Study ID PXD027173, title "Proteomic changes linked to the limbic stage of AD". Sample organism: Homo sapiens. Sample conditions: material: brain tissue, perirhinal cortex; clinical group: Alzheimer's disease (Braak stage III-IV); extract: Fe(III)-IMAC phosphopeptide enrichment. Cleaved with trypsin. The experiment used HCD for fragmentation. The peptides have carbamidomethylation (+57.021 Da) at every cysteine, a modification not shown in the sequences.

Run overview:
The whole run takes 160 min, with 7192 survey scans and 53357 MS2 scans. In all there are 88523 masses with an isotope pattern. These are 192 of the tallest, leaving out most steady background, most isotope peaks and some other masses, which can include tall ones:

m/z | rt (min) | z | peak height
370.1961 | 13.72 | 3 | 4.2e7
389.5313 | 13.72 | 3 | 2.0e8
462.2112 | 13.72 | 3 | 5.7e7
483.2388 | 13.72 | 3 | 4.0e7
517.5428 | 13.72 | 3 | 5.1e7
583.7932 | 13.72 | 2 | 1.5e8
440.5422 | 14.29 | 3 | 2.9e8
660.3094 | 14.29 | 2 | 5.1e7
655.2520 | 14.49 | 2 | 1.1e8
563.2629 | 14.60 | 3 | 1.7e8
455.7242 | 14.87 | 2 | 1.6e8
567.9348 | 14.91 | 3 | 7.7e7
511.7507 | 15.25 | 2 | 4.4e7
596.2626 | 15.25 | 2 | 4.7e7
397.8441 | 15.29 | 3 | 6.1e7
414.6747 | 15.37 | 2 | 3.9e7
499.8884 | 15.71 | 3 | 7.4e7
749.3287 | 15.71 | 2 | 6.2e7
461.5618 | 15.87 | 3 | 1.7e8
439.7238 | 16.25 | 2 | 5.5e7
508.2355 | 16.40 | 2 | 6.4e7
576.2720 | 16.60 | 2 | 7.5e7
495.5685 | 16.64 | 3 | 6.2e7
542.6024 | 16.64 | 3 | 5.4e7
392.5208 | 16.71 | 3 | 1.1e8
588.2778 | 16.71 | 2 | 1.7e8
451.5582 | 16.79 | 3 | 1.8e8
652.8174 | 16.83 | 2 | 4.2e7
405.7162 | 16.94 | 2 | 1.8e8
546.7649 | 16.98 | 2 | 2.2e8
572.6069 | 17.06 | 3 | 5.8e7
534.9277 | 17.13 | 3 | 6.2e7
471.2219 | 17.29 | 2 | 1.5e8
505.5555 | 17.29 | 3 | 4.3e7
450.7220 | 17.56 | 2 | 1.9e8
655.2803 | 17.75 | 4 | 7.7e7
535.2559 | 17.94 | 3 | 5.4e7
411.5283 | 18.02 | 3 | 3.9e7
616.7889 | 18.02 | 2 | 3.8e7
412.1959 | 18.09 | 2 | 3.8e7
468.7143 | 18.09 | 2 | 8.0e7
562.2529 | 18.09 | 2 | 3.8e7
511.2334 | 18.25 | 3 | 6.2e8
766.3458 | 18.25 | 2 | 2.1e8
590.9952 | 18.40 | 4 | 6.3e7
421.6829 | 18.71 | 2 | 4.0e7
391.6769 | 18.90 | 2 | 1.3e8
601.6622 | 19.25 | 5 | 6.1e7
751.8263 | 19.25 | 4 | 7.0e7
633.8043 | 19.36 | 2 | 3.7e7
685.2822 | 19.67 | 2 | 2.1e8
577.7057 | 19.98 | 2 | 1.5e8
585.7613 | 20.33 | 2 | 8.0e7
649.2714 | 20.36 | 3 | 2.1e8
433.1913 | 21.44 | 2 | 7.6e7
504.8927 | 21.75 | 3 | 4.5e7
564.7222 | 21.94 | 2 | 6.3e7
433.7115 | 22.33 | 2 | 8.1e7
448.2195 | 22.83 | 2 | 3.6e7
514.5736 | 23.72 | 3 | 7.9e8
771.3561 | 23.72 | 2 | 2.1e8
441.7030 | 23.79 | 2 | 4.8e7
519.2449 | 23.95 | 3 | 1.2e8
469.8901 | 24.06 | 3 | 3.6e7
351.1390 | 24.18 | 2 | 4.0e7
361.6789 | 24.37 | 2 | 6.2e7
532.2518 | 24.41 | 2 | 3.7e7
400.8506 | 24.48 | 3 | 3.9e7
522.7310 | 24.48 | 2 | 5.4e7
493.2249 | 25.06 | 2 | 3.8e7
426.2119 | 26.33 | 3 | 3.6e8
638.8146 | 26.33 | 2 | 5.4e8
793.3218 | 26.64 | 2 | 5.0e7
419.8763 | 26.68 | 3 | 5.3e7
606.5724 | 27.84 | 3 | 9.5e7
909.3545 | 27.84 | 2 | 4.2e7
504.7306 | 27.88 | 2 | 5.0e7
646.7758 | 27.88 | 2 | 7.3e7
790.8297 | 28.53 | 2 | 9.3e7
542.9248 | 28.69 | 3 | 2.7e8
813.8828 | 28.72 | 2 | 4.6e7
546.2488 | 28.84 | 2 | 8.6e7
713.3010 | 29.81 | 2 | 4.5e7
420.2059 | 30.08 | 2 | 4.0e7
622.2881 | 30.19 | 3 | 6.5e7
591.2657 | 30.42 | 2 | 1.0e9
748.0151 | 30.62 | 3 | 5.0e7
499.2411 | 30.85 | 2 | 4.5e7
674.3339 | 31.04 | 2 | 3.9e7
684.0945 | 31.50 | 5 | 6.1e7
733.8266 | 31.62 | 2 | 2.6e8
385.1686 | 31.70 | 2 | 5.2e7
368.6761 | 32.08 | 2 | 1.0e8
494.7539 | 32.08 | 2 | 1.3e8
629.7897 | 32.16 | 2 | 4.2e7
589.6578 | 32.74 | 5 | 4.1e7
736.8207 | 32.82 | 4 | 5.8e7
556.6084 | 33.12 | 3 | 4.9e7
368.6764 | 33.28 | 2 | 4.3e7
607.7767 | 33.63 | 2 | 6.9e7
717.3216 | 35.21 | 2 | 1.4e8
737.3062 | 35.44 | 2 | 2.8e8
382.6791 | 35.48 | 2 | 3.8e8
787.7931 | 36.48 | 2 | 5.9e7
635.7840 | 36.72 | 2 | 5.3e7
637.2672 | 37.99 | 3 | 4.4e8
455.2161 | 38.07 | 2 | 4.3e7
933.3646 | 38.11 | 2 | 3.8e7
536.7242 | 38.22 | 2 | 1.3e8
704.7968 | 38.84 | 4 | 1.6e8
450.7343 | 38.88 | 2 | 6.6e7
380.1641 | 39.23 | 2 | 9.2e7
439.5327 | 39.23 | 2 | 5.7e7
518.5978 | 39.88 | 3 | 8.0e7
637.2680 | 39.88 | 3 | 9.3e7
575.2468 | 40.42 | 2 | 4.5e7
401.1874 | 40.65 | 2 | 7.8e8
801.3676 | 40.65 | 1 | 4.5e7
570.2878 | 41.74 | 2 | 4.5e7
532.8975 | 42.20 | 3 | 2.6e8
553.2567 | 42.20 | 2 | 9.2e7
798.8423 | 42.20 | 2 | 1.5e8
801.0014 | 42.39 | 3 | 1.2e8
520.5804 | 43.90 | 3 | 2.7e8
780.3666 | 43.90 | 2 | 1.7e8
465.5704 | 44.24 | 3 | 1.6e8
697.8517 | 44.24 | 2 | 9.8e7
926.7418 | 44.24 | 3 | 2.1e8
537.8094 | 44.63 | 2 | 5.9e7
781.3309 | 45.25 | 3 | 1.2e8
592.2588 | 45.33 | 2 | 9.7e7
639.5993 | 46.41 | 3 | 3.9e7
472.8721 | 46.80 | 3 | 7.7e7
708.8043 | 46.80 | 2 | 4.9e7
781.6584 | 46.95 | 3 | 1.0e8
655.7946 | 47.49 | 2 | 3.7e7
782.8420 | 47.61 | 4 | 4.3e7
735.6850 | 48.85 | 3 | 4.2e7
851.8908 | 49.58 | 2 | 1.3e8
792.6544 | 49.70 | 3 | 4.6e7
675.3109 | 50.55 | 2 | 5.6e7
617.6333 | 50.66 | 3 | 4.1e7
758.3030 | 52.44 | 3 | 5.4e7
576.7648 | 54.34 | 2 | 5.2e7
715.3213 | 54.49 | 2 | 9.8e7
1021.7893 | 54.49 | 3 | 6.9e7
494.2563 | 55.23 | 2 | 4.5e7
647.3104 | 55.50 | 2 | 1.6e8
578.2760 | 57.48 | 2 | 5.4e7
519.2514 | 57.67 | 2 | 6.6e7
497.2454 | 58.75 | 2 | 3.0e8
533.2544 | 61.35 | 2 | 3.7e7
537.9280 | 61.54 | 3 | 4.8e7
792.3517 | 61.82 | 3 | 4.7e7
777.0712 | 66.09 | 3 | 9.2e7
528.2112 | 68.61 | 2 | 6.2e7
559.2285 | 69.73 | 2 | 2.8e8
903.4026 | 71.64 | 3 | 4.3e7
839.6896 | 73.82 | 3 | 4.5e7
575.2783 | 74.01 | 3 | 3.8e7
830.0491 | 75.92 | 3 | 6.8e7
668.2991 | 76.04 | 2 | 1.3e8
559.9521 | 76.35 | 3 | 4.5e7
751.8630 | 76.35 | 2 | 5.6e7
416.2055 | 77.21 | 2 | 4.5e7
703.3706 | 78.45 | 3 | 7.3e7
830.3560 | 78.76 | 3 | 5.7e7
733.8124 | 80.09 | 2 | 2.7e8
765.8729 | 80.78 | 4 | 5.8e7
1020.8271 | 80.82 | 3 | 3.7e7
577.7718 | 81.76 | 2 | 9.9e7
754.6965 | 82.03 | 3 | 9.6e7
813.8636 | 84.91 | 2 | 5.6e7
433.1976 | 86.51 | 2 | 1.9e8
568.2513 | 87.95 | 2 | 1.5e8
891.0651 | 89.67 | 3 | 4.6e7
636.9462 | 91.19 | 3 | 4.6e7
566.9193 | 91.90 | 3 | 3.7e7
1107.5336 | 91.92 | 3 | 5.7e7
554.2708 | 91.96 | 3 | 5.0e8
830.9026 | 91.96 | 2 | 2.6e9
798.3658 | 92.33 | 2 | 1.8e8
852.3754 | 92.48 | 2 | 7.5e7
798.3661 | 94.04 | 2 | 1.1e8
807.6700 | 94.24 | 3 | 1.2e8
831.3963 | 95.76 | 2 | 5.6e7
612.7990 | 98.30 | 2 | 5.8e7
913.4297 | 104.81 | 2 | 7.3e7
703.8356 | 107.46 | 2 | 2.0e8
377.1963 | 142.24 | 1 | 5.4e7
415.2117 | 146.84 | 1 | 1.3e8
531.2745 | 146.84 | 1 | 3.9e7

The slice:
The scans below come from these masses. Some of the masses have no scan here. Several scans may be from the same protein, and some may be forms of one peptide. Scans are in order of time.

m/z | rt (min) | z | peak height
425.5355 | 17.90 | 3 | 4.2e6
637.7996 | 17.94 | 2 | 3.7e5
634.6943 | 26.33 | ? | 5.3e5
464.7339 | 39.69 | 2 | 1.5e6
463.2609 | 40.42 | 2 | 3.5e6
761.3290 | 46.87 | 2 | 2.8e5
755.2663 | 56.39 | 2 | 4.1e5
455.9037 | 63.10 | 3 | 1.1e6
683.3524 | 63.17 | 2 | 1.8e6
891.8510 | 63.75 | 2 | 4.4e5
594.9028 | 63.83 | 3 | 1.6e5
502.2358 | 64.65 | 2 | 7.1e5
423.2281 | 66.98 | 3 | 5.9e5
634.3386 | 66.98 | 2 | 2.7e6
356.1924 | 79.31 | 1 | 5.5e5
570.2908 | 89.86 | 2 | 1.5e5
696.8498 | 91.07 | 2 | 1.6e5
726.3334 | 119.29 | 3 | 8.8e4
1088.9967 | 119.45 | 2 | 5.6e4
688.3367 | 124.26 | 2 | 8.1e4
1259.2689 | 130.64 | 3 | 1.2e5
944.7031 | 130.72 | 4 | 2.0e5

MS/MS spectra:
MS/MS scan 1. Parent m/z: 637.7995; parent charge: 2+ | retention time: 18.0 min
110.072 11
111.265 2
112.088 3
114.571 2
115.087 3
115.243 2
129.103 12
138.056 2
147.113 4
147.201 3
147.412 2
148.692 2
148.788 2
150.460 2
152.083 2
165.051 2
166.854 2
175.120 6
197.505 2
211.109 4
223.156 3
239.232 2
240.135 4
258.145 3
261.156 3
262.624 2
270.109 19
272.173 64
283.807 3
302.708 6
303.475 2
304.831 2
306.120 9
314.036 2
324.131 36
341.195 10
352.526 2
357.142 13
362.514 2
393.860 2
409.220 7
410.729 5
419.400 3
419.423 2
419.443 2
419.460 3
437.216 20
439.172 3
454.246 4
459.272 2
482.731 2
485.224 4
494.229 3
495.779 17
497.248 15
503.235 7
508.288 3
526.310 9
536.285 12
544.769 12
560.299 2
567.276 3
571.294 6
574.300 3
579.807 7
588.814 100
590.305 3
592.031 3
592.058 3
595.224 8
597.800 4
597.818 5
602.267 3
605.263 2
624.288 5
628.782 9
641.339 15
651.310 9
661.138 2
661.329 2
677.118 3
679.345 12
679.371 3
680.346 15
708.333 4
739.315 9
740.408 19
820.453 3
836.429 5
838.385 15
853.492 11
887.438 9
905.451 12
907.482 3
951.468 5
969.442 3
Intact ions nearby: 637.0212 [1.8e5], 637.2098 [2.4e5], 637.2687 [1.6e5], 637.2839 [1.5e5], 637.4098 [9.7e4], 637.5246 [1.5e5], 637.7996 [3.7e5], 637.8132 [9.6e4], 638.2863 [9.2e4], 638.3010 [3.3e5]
Suggested sequence: GEHLVDGKS(+79.97)PR
Estimated probability: 99%
Protein: Ras-specific guanine nucleotide-releasing factor 2 (RASGRF2, O14827)
Ion assignments: 110.072 = H immonium | 112.088 = R-NH3 immonium | 175.120 = y1 | 272.173 = y2 | 306.120 = b3-H2O | 324.131 = b3 | 341.195 = y3-H3PO4 | 409.220 = a4 | 437.216 = b4 | 439.172 = y3 | 495.779 = y9-H3PO4^2 | 508.288 = a5 | 526.310 = y5-H3PO4 | 536.285 = b5 | 544.769 = y9^2 | 560.299 = y10-H3PO4^2 | 588.814 = p-H3PO4^2 | 624.288 = y5 | 641.339 = y6-H3PO4 | 651.310 = b6 | 708.333 = b7 | 739.315 = y6 | 740.408 = y7-H3PO4 | 836.429 = b8 | 838.385 = y7 | 853.492 = y8-H3PO4 | 905.451 = b9-H3PO4 | 951.468 = y8

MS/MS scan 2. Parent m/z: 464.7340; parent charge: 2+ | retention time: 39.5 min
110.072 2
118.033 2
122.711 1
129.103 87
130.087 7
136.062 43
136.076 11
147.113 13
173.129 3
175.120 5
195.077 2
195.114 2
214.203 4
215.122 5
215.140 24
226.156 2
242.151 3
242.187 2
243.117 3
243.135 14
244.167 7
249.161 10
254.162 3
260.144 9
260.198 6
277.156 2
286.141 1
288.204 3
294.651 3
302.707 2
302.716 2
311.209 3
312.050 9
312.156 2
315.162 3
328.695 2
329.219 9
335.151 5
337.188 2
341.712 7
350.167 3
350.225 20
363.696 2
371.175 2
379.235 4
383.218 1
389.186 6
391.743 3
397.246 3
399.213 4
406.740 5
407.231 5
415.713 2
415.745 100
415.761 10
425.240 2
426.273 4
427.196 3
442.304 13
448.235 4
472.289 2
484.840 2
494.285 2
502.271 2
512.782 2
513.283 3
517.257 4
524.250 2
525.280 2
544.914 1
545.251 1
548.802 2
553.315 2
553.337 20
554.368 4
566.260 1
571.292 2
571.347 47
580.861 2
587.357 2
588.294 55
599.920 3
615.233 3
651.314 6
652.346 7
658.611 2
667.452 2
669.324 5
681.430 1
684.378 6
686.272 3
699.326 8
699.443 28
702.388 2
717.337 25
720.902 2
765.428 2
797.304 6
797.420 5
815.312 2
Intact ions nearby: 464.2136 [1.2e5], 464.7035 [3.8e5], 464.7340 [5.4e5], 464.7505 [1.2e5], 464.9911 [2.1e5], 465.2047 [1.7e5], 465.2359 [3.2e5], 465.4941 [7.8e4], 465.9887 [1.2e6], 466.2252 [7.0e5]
Suggested sequence: MKELS(+79.97)LK
Estimated probability: 99%
Protein: Microtubule cross-linking factor 3 (MTCL3, Q5TF21) (or a close relative)
Ion assignments: 129.103 = y1-H2O | 130.087 = y1-NH3 | 147.113 = y1 | 242.187 = y2-H2O | 243.117 = b2-NH3 | 260.144 = b2 | 260.198 = y2 | 329.219 = y3-H3PO4 | 350.225 = y6-H3PO4^2 | 371.175 = b3-H2O | 389.186 = b3 | 399.213 = y6^2 | 415.745 = p-H3PO4^2 | 427.196 = y3 | 442.304 = y4-H3PO4 | 502.271 = b4 | 571.292 = b5-H3PO4 | 571.347 = y5-H3PO4 | 651.314 = y5-H2O | 669.324 = y5 | 684.378 = b6-H3PO4 | 699.443 = y6-H3PO4 | 797.420 = y6

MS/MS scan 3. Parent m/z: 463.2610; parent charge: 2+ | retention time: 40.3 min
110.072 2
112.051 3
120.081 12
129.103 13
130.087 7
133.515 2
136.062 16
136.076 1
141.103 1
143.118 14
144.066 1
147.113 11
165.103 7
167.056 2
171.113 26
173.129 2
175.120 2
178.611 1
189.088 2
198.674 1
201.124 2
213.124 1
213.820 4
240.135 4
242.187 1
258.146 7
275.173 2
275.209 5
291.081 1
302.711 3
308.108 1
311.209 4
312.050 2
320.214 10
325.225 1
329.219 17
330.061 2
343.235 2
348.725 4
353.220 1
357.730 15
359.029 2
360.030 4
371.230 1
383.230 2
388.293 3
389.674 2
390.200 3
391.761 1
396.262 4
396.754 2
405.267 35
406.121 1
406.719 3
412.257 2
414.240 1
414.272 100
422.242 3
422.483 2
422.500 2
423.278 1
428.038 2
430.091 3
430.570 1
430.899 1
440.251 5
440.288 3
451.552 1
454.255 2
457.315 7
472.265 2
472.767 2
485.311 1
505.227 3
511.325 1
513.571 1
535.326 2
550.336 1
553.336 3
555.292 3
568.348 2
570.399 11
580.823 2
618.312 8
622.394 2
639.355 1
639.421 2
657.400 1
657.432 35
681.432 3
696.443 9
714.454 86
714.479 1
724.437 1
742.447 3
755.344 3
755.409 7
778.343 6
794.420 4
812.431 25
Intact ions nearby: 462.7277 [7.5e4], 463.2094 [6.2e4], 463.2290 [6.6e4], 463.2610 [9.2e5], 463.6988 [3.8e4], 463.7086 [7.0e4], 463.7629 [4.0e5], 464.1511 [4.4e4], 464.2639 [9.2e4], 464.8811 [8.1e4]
Suggested sequence: LGSLS(+79.97)LKK
Estimated probability: 99%
Protein: Ras-specific guanine nucleotide-releasing factor 2 (RASGRF2, O14827) (or a close relative)
Ion assignments: 129.103 = y1-H2O | 130.087 = y1-NH3 | 143.118 = a2 | 147.113 = y1 | 171.113 = b2 | 173.129 = internal SL-CO | 201.124 = internal SL | 240.135 = b3-H2O | 242.187 = internal LK | 258.146 = b3 | 275.209 = y2 | 329.219 = y6-H3PO4^2 | 343.235 = a4 | 353.220 = b4-H2O | 357.730 = y7-H3PO4^2 | 371.230 = b4 | 388.293 = y3 | 406.719 = y7^2 | 414.272 = p-H3PO4^2 | 440.251 = b5-H3PO4 | 454.255 = p-H2O^2 | 457.315 = y4-H3PO4 | 553.336 = b6-H3PO4 | 555.292 = y4 | 570.399 = y5-H3PO4 | 657.432 = y6-H3PO4 | 681.432 = b7-H3PO4 | 714.454 = y7-H3PO4 | 755.409 = y6 | 794.420 = y7-H2O | 812.431 = y7

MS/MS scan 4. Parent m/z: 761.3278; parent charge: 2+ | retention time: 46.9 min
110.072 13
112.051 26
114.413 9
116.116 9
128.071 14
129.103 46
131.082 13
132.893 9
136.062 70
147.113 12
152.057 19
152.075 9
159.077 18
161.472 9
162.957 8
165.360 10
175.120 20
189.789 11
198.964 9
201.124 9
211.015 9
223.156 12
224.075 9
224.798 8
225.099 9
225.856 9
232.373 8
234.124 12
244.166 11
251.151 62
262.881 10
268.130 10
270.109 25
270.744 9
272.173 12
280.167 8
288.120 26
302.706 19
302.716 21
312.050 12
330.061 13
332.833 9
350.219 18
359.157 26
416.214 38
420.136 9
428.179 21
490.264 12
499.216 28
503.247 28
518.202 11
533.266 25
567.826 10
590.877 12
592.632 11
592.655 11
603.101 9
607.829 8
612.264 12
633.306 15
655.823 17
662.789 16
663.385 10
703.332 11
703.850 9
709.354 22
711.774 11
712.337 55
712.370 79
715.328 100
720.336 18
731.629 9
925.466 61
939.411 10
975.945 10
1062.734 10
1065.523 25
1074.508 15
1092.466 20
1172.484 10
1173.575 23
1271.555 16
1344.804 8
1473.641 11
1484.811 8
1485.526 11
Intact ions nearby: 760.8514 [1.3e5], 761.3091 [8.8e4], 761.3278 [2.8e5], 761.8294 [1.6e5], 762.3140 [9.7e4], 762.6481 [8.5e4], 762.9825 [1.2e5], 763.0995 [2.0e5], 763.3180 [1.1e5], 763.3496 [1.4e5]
Suggested sequence: ASEAAS(+79.97)PLPDSPGDK
Estimated probability: 99%
Protein: Tensin-3 (TNS3, Q68CZ2)
Ion assignments: 129.103 = y1-H2O | 131.082 = a2 | 147.113 = y1 | 159.077 = b2 | 270.109 = b3-H2O | 288.120 = b3 | 359.157 = b4 | 416.214 = y4 | 499.216 = b6-H3PO4 | 503.247 = y5 | 533.266 = y11-H3PO4^2 | 633.306 = y13-H3PO4^2 | 709.354 = b8-H3PO4 | 712.337 = p-H3PO4^2 | 715.328 = y7 | 925.466 = y9 | 1065.523 = y11-H3PO4 | 1092.466 = y10

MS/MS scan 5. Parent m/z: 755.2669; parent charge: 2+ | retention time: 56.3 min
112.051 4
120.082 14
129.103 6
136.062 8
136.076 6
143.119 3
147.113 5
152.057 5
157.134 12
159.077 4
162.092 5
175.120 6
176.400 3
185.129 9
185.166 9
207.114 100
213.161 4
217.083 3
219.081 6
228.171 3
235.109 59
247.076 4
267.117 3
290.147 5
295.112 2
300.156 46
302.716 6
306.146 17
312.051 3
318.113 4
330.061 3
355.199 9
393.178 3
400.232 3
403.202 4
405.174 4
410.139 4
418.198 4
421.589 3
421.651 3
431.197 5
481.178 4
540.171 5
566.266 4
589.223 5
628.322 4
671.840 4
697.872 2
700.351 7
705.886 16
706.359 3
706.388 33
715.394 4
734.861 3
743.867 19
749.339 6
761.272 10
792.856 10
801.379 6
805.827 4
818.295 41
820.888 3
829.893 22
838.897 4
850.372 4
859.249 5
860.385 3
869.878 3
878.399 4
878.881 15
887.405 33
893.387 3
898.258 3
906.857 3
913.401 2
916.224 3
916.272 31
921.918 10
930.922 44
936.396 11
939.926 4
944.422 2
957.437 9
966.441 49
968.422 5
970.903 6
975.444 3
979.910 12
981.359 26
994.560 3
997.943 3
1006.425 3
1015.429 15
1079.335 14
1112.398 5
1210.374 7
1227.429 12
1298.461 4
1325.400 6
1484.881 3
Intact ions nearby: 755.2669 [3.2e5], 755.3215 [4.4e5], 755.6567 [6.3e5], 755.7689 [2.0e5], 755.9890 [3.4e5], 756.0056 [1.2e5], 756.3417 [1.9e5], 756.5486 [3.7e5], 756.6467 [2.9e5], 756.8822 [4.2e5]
Suggested sequence: LADMYGGDDS(+79.97)DRD
Estimated probability: 99%
Protein: Cadherin-9 (CDH9, Q9ULB4)
Ion assignments: 136.076 = Y immonium | 157.134 = a2 | 185.129 = b2 | 290.147 = y2 | 300.156 = b3 | 318.113 = internal ADM | 403.202 = a4 | 405.174 = y3 | 410.139 = internal DMY | 431.197 = b4 | 481.178 = internal ADMY | 540.171 = y9^2 | 589.223 = y5-H3PO4 | 761.272 = y7-H3PO4 | 818.295 = y8-H3PO4 | 859.249 = y7 | 898.258 = y8-H2O | 916.272 = y8 | 981.359 = y9-H3PO4 | 1079.335 = y9 | 1112.398 = y10-H3PO4 | 1210.374 = y10 | 1227.429 = y11-H3PO4 | 1298.461 = y12-H3PO4 | 1325.400 = y11

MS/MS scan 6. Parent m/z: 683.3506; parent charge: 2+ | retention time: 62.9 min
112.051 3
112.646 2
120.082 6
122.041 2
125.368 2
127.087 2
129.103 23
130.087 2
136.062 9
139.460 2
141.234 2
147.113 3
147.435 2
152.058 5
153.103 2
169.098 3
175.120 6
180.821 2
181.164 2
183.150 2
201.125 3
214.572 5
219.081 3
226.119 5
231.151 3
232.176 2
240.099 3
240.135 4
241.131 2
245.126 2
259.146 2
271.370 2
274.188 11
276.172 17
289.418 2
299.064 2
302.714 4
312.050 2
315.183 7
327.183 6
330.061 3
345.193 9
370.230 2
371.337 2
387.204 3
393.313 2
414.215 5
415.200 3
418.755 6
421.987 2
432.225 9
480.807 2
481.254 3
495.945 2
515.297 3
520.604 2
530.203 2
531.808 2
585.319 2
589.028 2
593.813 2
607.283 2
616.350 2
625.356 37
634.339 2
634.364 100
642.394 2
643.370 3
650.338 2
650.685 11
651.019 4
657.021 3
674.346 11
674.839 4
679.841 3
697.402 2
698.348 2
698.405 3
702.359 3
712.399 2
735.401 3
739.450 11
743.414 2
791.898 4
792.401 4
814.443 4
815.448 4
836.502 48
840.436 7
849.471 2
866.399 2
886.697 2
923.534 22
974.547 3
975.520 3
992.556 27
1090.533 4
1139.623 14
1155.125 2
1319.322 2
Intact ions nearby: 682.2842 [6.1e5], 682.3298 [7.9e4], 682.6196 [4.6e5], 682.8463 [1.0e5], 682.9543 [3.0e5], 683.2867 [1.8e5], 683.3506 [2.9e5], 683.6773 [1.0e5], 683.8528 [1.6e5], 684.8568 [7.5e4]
Suggested sequence: KFS(+79.97)SPPPLAVSR
Estimated probability: 95%
Protein: Ras-specific guanine nucleotide-releasing factor 2 (RASGRF2, O14827)
Ion assignments: 120.082 = F immonium | 175.120 = y1 | 245.126 = y2-NH3 | 259.146 = b2-NH3 | 276.172 = b2 | 345.193 = b3-H3PO4 | 370.230 = y7^2 | 418.755 = y8^2 | 432.225 = b4-H3PO4 | 530.203 = b4 | 634.364 = p-H3PO4^2 | 642.394 = y6 | 674.346 = p-H2O^2 | 674.839 = p-NH3^2 | 739.450 = y7 | 836.502 = y8 | 923.534 = y9 | 992.556 = y10-H3PO4 | 1090.533 = y10 | 1139.623 = y11-H3PO4

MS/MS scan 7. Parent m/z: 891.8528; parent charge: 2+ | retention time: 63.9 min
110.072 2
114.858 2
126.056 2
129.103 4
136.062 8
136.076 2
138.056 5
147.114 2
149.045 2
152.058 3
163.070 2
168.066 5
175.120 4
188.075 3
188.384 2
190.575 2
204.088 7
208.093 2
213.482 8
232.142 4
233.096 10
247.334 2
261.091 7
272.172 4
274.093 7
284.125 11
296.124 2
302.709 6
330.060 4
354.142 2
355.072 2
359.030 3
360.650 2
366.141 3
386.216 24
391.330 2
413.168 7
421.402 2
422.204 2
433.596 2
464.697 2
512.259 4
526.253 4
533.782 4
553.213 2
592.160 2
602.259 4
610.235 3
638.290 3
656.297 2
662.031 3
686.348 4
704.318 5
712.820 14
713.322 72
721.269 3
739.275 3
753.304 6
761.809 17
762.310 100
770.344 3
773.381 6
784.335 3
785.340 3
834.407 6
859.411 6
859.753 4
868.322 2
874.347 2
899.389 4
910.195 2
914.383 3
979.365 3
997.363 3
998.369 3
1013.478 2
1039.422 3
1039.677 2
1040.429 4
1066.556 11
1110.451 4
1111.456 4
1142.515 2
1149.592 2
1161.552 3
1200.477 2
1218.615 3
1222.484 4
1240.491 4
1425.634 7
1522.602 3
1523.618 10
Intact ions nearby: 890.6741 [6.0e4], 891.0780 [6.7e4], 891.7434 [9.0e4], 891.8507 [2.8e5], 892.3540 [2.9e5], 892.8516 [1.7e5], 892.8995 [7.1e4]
Suggested sequence: MEPGEELEEEGS(+79.97)PGGR
Estimated probability: 99%
Protein: UPF0696 protein C11orf68 (C11orf68, Q9H3H3)
Ion assignments: 175.120 = y1 | 232.142 = y2 | 233.096 = a2 | 261.091 = b2 | 284.125 = internal EPG | 386.216 = y4 | 413.168 = internal EPGE | 512.259 = y6-H3PO4 | 526.253 = internal PGEEL | 553.213 = y5 | 610.235 = y6 | 712.820 = y14-H3PO4^2 | 721.269 = y7-H2O | 739.275 = y7 | 761.809 = y14^2 | 770.344 = y8-H3PO4 | 868.322 = y8 | 899.389 = y9-H3PO4 | 979.365 = y9-H2O | 997.363 = y9 | 1110.451 = y10 | 1111.456 = y10+i | 1522.602 = y14

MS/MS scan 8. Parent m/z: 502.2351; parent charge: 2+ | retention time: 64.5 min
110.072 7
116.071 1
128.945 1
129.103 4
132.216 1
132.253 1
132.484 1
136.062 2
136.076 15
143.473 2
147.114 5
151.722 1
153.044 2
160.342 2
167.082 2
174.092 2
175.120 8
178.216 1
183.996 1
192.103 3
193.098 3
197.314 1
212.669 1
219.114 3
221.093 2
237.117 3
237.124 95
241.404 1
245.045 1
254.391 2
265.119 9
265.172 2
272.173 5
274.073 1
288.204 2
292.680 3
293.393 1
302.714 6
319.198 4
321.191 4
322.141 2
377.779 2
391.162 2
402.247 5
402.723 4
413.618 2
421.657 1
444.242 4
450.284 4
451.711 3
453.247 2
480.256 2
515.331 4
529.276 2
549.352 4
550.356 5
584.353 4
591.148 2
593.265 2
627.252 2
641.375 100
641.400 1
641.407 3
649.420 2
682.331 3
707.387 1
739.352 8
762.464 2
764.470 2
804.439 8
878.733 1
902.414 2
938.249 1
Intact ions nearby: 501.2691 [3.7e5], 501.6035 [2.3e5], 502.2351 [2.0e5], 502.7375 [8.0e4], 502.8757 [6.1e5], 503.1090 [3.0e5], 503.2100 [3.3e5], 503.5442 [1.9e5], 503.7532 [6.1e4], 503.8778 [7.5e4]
Suggested sequence: TYGS(+79.97)INLR
Estimated probability: 99%
Protein: Transmembrane protein 74B (TMEM74B, Q9NUR3)
Ion assignments: 136.076 = Y immonium | 175.120 = y1 | 193.098 = internal YG-CO | 221.093 = internal YG | 237.124 = a2 | 265.119 = b2 | 288.204 = y2 | 292.680 = y5-H3PO4^2 | 321.191 = y6-H3PO4^2 | 322.141 = b3 | 391.162 = b4-H3PO4 | 402.247 = y3 | 402.723 = y7-H3PO4^2 | 451.711 = y7^2 | 453.247 = p-H3PO4^2 | 515.331 = y4 | 584.353 = y5-H3PO4 | 641.375 = y6-H3PO4 | 682.331 = y5 | 739.352 = y6 | 804.439 = y7-H3PO4 | 902.414 = y7

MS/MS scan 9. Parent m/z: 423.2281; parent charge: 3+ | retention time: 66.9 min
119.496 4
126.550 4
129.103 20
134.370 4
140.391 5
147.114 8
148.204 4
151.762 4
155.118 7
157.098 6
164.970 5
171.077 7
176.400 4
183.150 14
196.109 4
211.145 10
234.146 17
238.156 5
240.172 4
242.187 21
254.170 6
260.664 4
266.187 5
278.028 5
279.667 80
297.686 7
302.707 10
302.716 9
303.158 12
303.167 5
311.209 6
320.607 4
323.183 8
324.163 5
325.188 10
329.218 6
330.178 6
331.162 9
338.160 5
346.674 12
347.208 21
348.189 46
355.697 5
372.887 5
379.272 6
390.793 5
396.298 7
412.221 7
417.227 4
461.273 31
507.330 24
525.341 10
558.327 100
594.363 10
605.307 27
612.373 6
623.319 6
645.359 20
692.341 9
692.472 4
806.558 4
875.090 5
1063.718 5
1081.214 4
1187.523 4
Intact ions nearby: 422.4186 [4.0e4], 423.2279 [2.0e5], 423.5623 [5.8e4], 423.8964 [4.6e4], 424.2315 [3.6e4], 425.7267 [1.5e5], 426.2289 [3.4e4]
Suggested sequence: KLS(+79.97)LTSPLNSK
Estimated probability: 95%
Also possible: KLSLT(+79.97)SPLNSK, probability 5%
Protein: Ras-specific guanine nucleotide-releasing factor 2 (RASGRF2, O14827)
Ion assignments (first sequence): 129.103 = y1-H2O | 147.114 = y1 | 183.150 = internal PL-CO | 211.145 = internal PL | 234.146 = y2 | 242.187 = b2 | 279.667 = y5^2 | 303.158 = b5-H2O^2 | 311.209 = b3-H3PO4 | 323.183 = y6^2 | 325.188 = internal PLN | 330.178 = y3-H2O | 331.162 = y3-NH3 | 346.674 = b6-H2O^2 | 348.189 = y3 | 412.221 = internal SPLN | 417.227 = p-H2O^3 | 461.273 = y4 | 525.341 = b5-H3PO4 | 558.327 = y5 | 605.307 = b5-H2O | 612.373 = b6-H3PO4 | 623.319 = b5 | 645.359 = y6 | 692.341 = b6-H2O

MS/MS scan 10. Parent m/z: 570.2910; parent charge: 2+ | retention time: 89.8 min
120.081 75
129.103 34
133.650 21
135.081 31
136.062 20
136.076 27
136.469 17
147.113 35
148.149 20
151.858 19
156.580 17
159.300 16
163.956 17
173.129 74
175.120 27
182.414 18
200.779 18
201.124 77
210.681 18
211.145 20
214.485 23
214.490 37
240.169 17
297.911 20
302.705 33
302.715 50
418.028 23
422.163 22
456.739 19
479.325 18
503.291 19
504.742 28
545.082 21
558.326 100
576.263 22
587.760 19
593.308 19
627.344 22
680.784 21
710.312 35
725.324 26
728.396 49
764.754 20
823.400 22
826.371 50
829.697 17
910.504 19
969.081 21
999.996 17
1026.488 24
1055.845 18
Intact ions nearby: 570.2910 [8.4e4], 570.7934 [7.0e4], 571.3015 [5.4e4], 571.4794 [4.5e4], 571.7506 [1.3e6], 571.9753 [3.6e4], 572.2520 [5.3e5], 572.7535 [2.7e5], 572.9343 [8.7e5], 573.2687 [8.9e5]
Suggested sequence: LSLTS(+79.97)PLNSK
Estimated probability: 98%
Protein: Ras-specific guanine nucleotide-releasing factor 2 (RASGRF2, O14827)
Ion assignments: 129.103 = y1-H2O | 147.113 = y1 | 173.129 = a2 | 201.124 = b2 | 504.742 = y9-H2O^2 | 558.326 = y5 | 627.344 = y6-H3PO4 | 725.324 = y6 | 728.396 = y7-H3PO4 | 826.371 = y7 | 1026.488 = y9

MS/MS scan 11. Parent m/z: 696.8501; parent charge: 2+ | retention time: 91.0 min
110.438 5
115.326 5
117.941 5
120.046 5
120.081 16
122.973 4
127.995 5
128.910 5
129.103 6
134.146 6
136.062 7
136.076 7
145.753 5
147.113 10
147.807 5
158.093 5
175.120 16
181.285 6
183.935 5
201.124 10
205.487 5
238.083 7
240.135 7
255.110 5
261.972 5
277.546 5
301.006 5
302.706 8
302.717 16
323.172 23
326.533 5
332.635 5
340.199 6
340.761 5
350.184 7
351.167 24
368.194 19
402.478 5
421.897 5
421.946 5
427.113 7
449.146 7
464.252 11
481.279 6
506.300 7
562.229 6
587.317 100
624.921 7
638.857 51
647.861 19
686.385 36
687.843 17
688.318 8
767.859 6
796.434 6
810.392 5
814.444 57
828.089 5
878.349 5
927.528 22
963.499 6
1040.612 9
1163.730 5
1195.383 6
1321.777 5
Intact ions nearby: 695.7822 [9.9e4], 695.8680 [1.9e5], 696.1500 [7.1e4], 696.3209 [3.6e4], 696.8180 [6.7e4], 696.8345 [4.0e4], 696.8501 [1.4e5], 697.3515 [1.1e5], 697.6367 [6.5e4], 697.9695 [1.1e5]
Suggested sequence: QGS(+79.97)LIQVPSVER
Estimated probability: 99%
Protein: Ras-specific guanine nucleotide-releasing factor 2 (RASGRF2, O14827)
Ion assignments: 158.093 = a2 | 175.120 = y1 | 255.110 = b3-H3PO4 | 368.194 = b4-H3PO4 | 449.146 = b4-NH3 | 481.279 = b5-H3PO4 | 562.229 = b5-NH3 | 587.317 = y5 | 647.861 = p-H3PO4^2 | 686.385 = y6 | 687.843 = p-H2O^2 | 796.434 = y7-H2O | 814.444 = y7 | 927.528 = y8 | 1040.612 = y9

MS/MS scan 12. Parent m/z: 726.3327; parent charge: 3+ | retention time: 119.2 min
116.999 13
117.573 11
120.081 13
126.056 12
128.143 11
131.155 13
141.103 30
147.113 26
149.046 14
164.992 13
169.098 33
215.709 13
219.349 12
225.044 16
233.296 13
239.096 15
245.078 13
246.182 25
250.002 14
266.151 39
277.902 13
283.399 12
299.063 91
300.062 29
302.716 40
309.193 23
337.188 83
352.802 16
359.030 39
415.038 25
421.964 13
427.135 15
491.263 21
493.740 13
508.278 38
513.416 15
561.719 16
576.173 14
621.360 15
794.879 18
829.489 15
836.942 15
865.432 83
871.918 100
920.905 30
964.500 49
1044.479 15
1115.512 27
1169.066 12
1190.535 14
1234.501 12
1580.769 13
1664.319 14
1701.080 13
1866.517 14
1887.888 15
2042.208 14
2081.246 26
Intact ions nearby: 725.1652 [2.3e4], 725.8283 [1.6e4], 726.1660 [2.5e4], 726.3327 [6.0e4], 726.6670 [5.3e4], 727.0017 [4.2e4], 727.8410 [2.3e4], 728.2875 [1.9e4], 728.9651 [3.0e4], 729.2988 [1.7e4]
Suggested sequence: APPAPGPASGGS(+79.97)GEVDELFDVK
Estimated probability: 55%
Also possible: APPAPGPAS(+79.97)GGSGEVDELFDVK, probability 35%
Protein: Coatomer subunit epsilon (COPE, O14579)
Ion assignments (first sequence): 120.081 = F immonium | 141.103 = a2 | 147.113 = y1 | 169.098 = b2 | 245.078 = internal DE | 246.182 = y2 | 266.151 = b3 | 309.193 = a4 | 337.188 = b4 | 491.263 = b6 | 508.278 = y4 | 621.360 = y5 | 794.879 = y16-H3PO4^2 | 865.432 = y7 | 871.918 = y18-H3PO4^2 | 920.905 = y18^2 | 964.500 = y8 | 1044.479 = y21-H2O^2 | 1115.512 = b14-H3PO4

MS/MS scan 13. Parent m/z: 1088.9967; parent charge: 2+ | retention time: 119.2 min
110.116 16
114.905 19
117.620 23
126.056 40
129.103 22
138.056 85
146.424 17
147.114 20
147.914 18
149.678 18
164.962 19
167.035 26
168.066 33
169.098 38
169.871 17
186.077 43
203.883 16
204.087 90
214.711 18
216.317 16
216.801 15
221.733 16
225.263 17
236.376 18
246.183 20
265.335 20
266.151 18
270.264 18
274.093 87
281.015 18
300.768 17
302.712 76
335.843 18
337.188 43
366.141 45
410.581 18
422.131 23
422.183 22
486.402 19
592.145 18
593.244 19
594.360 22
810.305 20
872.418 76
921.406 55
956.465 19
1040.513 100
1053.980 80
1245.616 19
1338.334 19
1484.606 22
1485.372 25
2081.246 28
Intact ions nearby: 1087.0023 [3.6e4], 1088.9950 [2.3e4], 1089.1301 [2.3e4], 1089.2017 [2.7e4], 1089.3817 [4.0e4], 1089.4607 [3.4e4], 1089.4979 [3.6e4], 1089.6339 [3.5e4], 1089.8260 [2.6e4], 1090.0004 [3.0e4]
Suggested sequence: APPAPGPASGGS(+79.97)GEVDELFDVK
Estimated probability: 30%
Also possible: APPAPGPAS(+79.97)GGSGEVDELFDVK, probability 25%
Protein: Coatomer subunit epsilon (COPE, O14579), if the peptide is right
Ion assignments (first sequence): 129.103 = y1-H2O | 147.114 = y1 | 169.098 = b2 | 246.183 = y2 | 266.151 = b3 | 337.188 = b4

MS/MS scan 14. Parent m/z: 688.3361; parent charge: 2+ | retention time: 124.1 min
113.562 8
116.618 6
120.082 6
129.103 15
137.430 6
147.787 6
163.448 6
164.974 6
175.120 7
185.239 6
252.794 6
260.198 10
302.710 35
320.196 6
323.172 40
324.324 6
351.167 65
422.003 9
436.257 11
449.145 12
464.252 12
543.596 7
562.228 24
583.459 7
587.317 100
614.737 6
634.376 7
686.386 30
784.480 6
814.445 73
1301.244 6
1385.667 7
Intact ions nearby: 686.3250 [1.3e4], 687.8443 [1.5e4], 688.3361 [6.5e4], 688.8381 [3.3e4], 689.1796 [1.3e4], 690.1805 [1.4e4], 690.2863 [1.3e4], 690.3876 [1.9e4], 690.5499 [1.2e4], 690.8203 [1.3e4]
Compared with scan 11, the neutral mass is about 17.03 Da lighter. Shared peaks include that scan's y1, y5, y6 and y7.
Suggested sequence: (-17.03)-QGS(+79.97)LIQVPSVER
Estimated probability: 90%
Protein: Ras-specific guanine nucleotide-releasing factor 2 (RASGRF2, O14827)
Ion assignments: 175.120 = y1 | 351.167 = b4-H3PO4 | 449.145 = b4 | 464.252 = b5-H3PO4 | 562.228 = b5 | 587.317 = y5 | 686.386 = y6 | 814.445 = y7

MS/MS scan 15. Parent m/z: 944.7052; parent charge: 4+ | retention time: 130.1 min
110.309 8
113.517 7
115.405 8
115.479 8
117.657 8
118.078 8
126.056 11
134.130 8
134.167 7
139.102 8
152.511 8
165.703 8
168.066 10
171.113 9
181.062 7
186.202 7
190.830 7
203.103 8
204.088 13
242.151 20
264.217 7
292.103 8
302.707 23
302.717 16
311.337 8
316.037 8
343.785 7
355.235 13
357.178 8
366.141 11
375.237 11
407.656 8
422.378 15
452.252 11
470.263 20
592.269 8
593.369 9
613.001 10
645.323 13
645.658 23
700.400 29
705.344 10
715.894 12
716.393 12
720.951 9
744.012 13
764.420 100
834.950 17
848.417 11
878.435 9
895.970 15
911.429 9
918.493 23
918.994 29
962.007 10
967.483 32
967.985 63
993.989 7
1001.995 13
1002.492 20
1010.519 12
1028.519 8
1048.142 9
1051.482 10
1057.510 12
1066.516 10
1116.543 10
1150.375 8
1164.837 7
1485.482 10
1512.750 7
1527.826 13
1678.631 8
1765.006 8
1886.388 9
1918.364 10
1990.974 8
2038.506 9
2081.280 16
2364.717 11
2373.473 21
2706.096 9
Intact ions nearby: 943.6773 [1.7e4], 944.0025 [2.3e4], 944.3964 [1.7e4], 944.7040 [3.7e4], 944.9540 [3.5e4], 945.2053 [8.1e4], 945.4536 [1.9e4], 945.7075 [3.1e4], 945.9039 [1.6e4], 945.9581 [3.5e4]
Suggested sequence: IGALDLTTSSSPTTTTQS(+79.97)PAAS(+79.97)PPPHTGQIPLDLSR
Estimated probability: 75%
Protein: Ras-specific guanine nucleotide-releasing factor 2 (RASGRF2, O14827), if the peptide is right
Ion assignments: 171.113 = b2 | 242.151 = b3 | 355.235 = b4 | 357.178 = internal GALD | 375.237 = y3 | 452.252 = b5-H2O | 470.263 = b5 | 645.323 = y18^3 | 645.658 = y18^3+i | 700.400 = y6 | 715.894 = y13^2 | 716.393 = y13^2+i | 764.420 = y14^2 | 918.493 = y18-H3PO4^2 | 918.994 = y18-H3PO4^2+i | 967.483 = y18^2 | 967.985 = y18^2+i | 1001.995 = y19-H3PO4^2 | 1002.492 = y19-H3PO4^2+i | 1116.543 = y21-H3PO4^2 | 1527.826 = y14

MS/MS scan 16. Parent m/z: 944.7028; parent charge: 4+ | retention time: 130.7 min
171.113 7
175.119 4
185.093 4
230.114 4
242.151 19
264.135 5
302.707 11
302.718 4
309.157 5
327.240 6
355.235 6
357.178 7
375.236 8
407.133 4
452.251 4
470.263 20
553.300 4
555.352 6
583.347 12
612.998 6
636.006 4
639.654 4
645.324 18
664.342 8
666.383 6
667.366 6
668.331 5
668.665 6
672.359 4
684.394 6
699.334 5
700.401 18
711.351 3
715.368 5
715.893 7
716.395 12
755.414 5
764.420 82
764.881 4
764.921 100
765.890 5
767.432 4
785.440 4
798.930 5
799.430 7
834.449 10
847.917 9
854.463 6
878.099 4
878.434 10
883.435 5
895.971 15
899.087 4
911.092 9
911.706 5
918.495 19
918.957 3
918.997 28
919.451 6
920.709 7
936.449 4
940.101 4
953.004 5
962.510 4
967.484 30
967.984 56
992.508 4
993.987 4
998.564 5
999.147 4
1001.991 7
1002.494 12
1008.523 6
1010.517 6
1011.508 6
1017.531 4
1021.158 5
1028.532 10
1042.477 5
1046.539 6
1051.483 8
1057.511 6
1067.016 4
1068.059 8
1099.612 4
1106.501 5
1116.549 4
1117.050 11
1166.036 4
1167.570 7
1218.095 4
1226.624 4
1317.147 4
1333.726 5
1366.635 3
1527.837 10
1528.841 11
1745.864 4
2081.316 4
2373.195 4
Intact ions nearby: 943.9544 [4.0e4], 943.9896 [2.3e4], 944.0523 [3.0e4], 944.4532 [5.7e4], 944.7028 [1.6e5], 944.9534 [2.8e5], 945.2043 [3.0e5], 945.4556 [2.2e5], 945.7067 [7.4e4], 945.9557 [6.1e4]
Suggested sequence: IGALDLTTSSSPTTTTQS(+79.97)PAAS(+79.97)PPPHTGQIPLDLSR
Estimated probability: 95%
Protein: Ras-specific guanine nucleotide-releasing factor 2 (RASGRF2, O14827)
Ion assignments: 171.113 = b2 | 175.119 = y1 | 185.093 = internal SP | 230.114 = internal TQ | 242.151 = b3 | 327.240 = a4 | 355.235 = b4 | 357.178 = internal GALD | 375.236 = y3 | 407.133 = internal S(+79.97)PAA | 452.251 = b5-H2O | 470.263 = b5 | 555.352 = a6 | 583.347 = b6 | 645.324 = y18^3 | 666.383 = b7-H2O | 667.366 = y12^2 | 684.394 = b7 | 700.401 = y6 | 715.893 = y13^2 | 716.395 = y13^2+i | 755.414 = y14-H2O^2 | 764.420 = y14^2 | 764.921 = y14^2+i | 767.432 = b8-H2O | 785.440 = b8 | 798.930 = y15-H3PO4^2 | 799.430 = y15-H3PO4^2+i | 834.449 = y16-H3PO4^2 | 847.917 = y15^2 | 854.463 = b9-H2O | 883.435 = y16^2 | 918.495 = y18-H3PO4^2 | 918.957 = y17^2 | 918.997 = y18-H3PO4^2+i | 919.451 = y17^2+i | 967.484 = y18^2 | 967.984 = y18^2+i | 998.564 = y9 | 1001.991 = y19-H3PO4^2 | 1002.494 = y19-H3PO4^2+i | 1028.532 = b11-H2O | 1042.477 = y19-NH3^2 | 1046.539 = b11 | 1099.612 = y10 | 1106.501 = y20-NH3^2 | 1116.549 = y21-H3PO4^2 | 1117.050 = y21-H3PO4^2+i | 1226.624 = b13-H2O | 1333.726 = y12 | 1527.837 = y14 | 1528.841 = y14+i

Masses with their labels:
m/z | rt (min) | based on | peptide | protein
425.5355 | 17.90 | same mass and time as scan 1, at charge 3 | GEHLVDGKS(+79.97)PR | RASGRF2
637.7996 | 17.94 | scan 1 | GEHLVDGKS(+79.97)PR | RASGRF2
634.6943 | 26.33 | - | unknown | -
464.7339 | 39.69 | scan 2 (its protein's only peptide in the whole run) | MKELS(+79.97)LK | MTCL3 (or a close relative) (rests on one peptide)
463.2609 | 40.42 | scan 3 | LGSLS(+79.97)LKK | RASGRF2 (or a close relative)
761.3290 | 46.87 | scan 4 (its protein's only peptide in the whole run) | ASEAAS(+79.97)PLPDSPGDK | TNS3 (rests on one peptide)
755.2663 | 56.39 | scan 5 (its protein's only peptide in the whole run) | LADMYGGDDS(+79.97)DRD | CDH9 (rests on one peptide)
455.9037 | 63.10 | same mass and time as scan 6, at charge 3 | KFS(+79.97)SPPPLAVSR | RASGRF2
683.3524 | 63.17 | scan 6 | KFS(+79.97)SPPPLAVSR | RASGRF2
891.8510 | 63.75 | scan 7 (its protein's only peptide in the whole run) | MEPGEELEEEGS(+79.97)PGGR | C11orf68 (rests on one peptide)
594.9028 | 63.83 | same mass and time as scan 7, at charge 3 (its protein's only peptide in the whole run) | MEPGEELEEEGS(+79.97)PGGR | C11orf68 (rests on one peptide)
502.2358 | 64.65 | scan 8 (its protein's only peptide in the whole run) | TYGS(+79.97)INLR | TMEM74B (rests on one peptide)
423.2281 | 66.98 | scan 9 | KLS(+79.97)LTSPLNSK (site uncertain) | RASGRF2
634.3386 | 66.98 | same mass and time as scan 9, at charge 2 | KLS(+79.97)LTSPLNSK (site uncertain) | RASGRF2
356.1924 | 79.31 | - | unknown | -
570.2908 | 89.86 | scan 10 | LSLTS(+79.97)PLNSK | RASGRF2
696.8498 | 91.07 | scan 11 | QGS(+79.97)LIQVPSVER | RASGRF2
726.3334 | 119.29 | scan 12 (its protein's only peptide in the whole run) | APPAPGPASGGS(+79.97)GEVDELFDVK (site uncertain) | COPE (rests on one peptide)
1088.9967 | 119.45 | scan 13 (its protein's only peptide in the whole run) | APPAPGPASGGS(+79.97)GEVDELFDVK (only a guess) | COPE, if the peptide is right (rests on one peptide)
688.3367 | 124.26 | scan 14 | (-17.03)-QGS(+79.97)LIQVPSVER | RASGRF2
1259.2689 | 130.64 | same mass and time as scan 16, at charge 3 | IGALDLTTSSSPTTTTQS(+79.97)PAAS(+79.97)PPPHTGQIPLDLSR | RASGRF2
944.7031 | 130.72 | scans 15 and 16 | IGALDLTTSSSPTTTTQS(+79.97)PAAS(+79.97)PPPHTGQIPLDLSR | RASGRF2

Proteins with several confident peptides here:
- Scans 1, 3, 6, 9, 10, 11, 14 and 16: 7 peptides of Ras-specific guanine nucleotide-releasing factor 2 (RASGRF2, O14827). These scans cover residues 463-474, 482-489, 710-720, 724-735 and 744-790 of its 1237 residues. 1 of the peptides could also come from a close relative. Scan 15 may belong here too.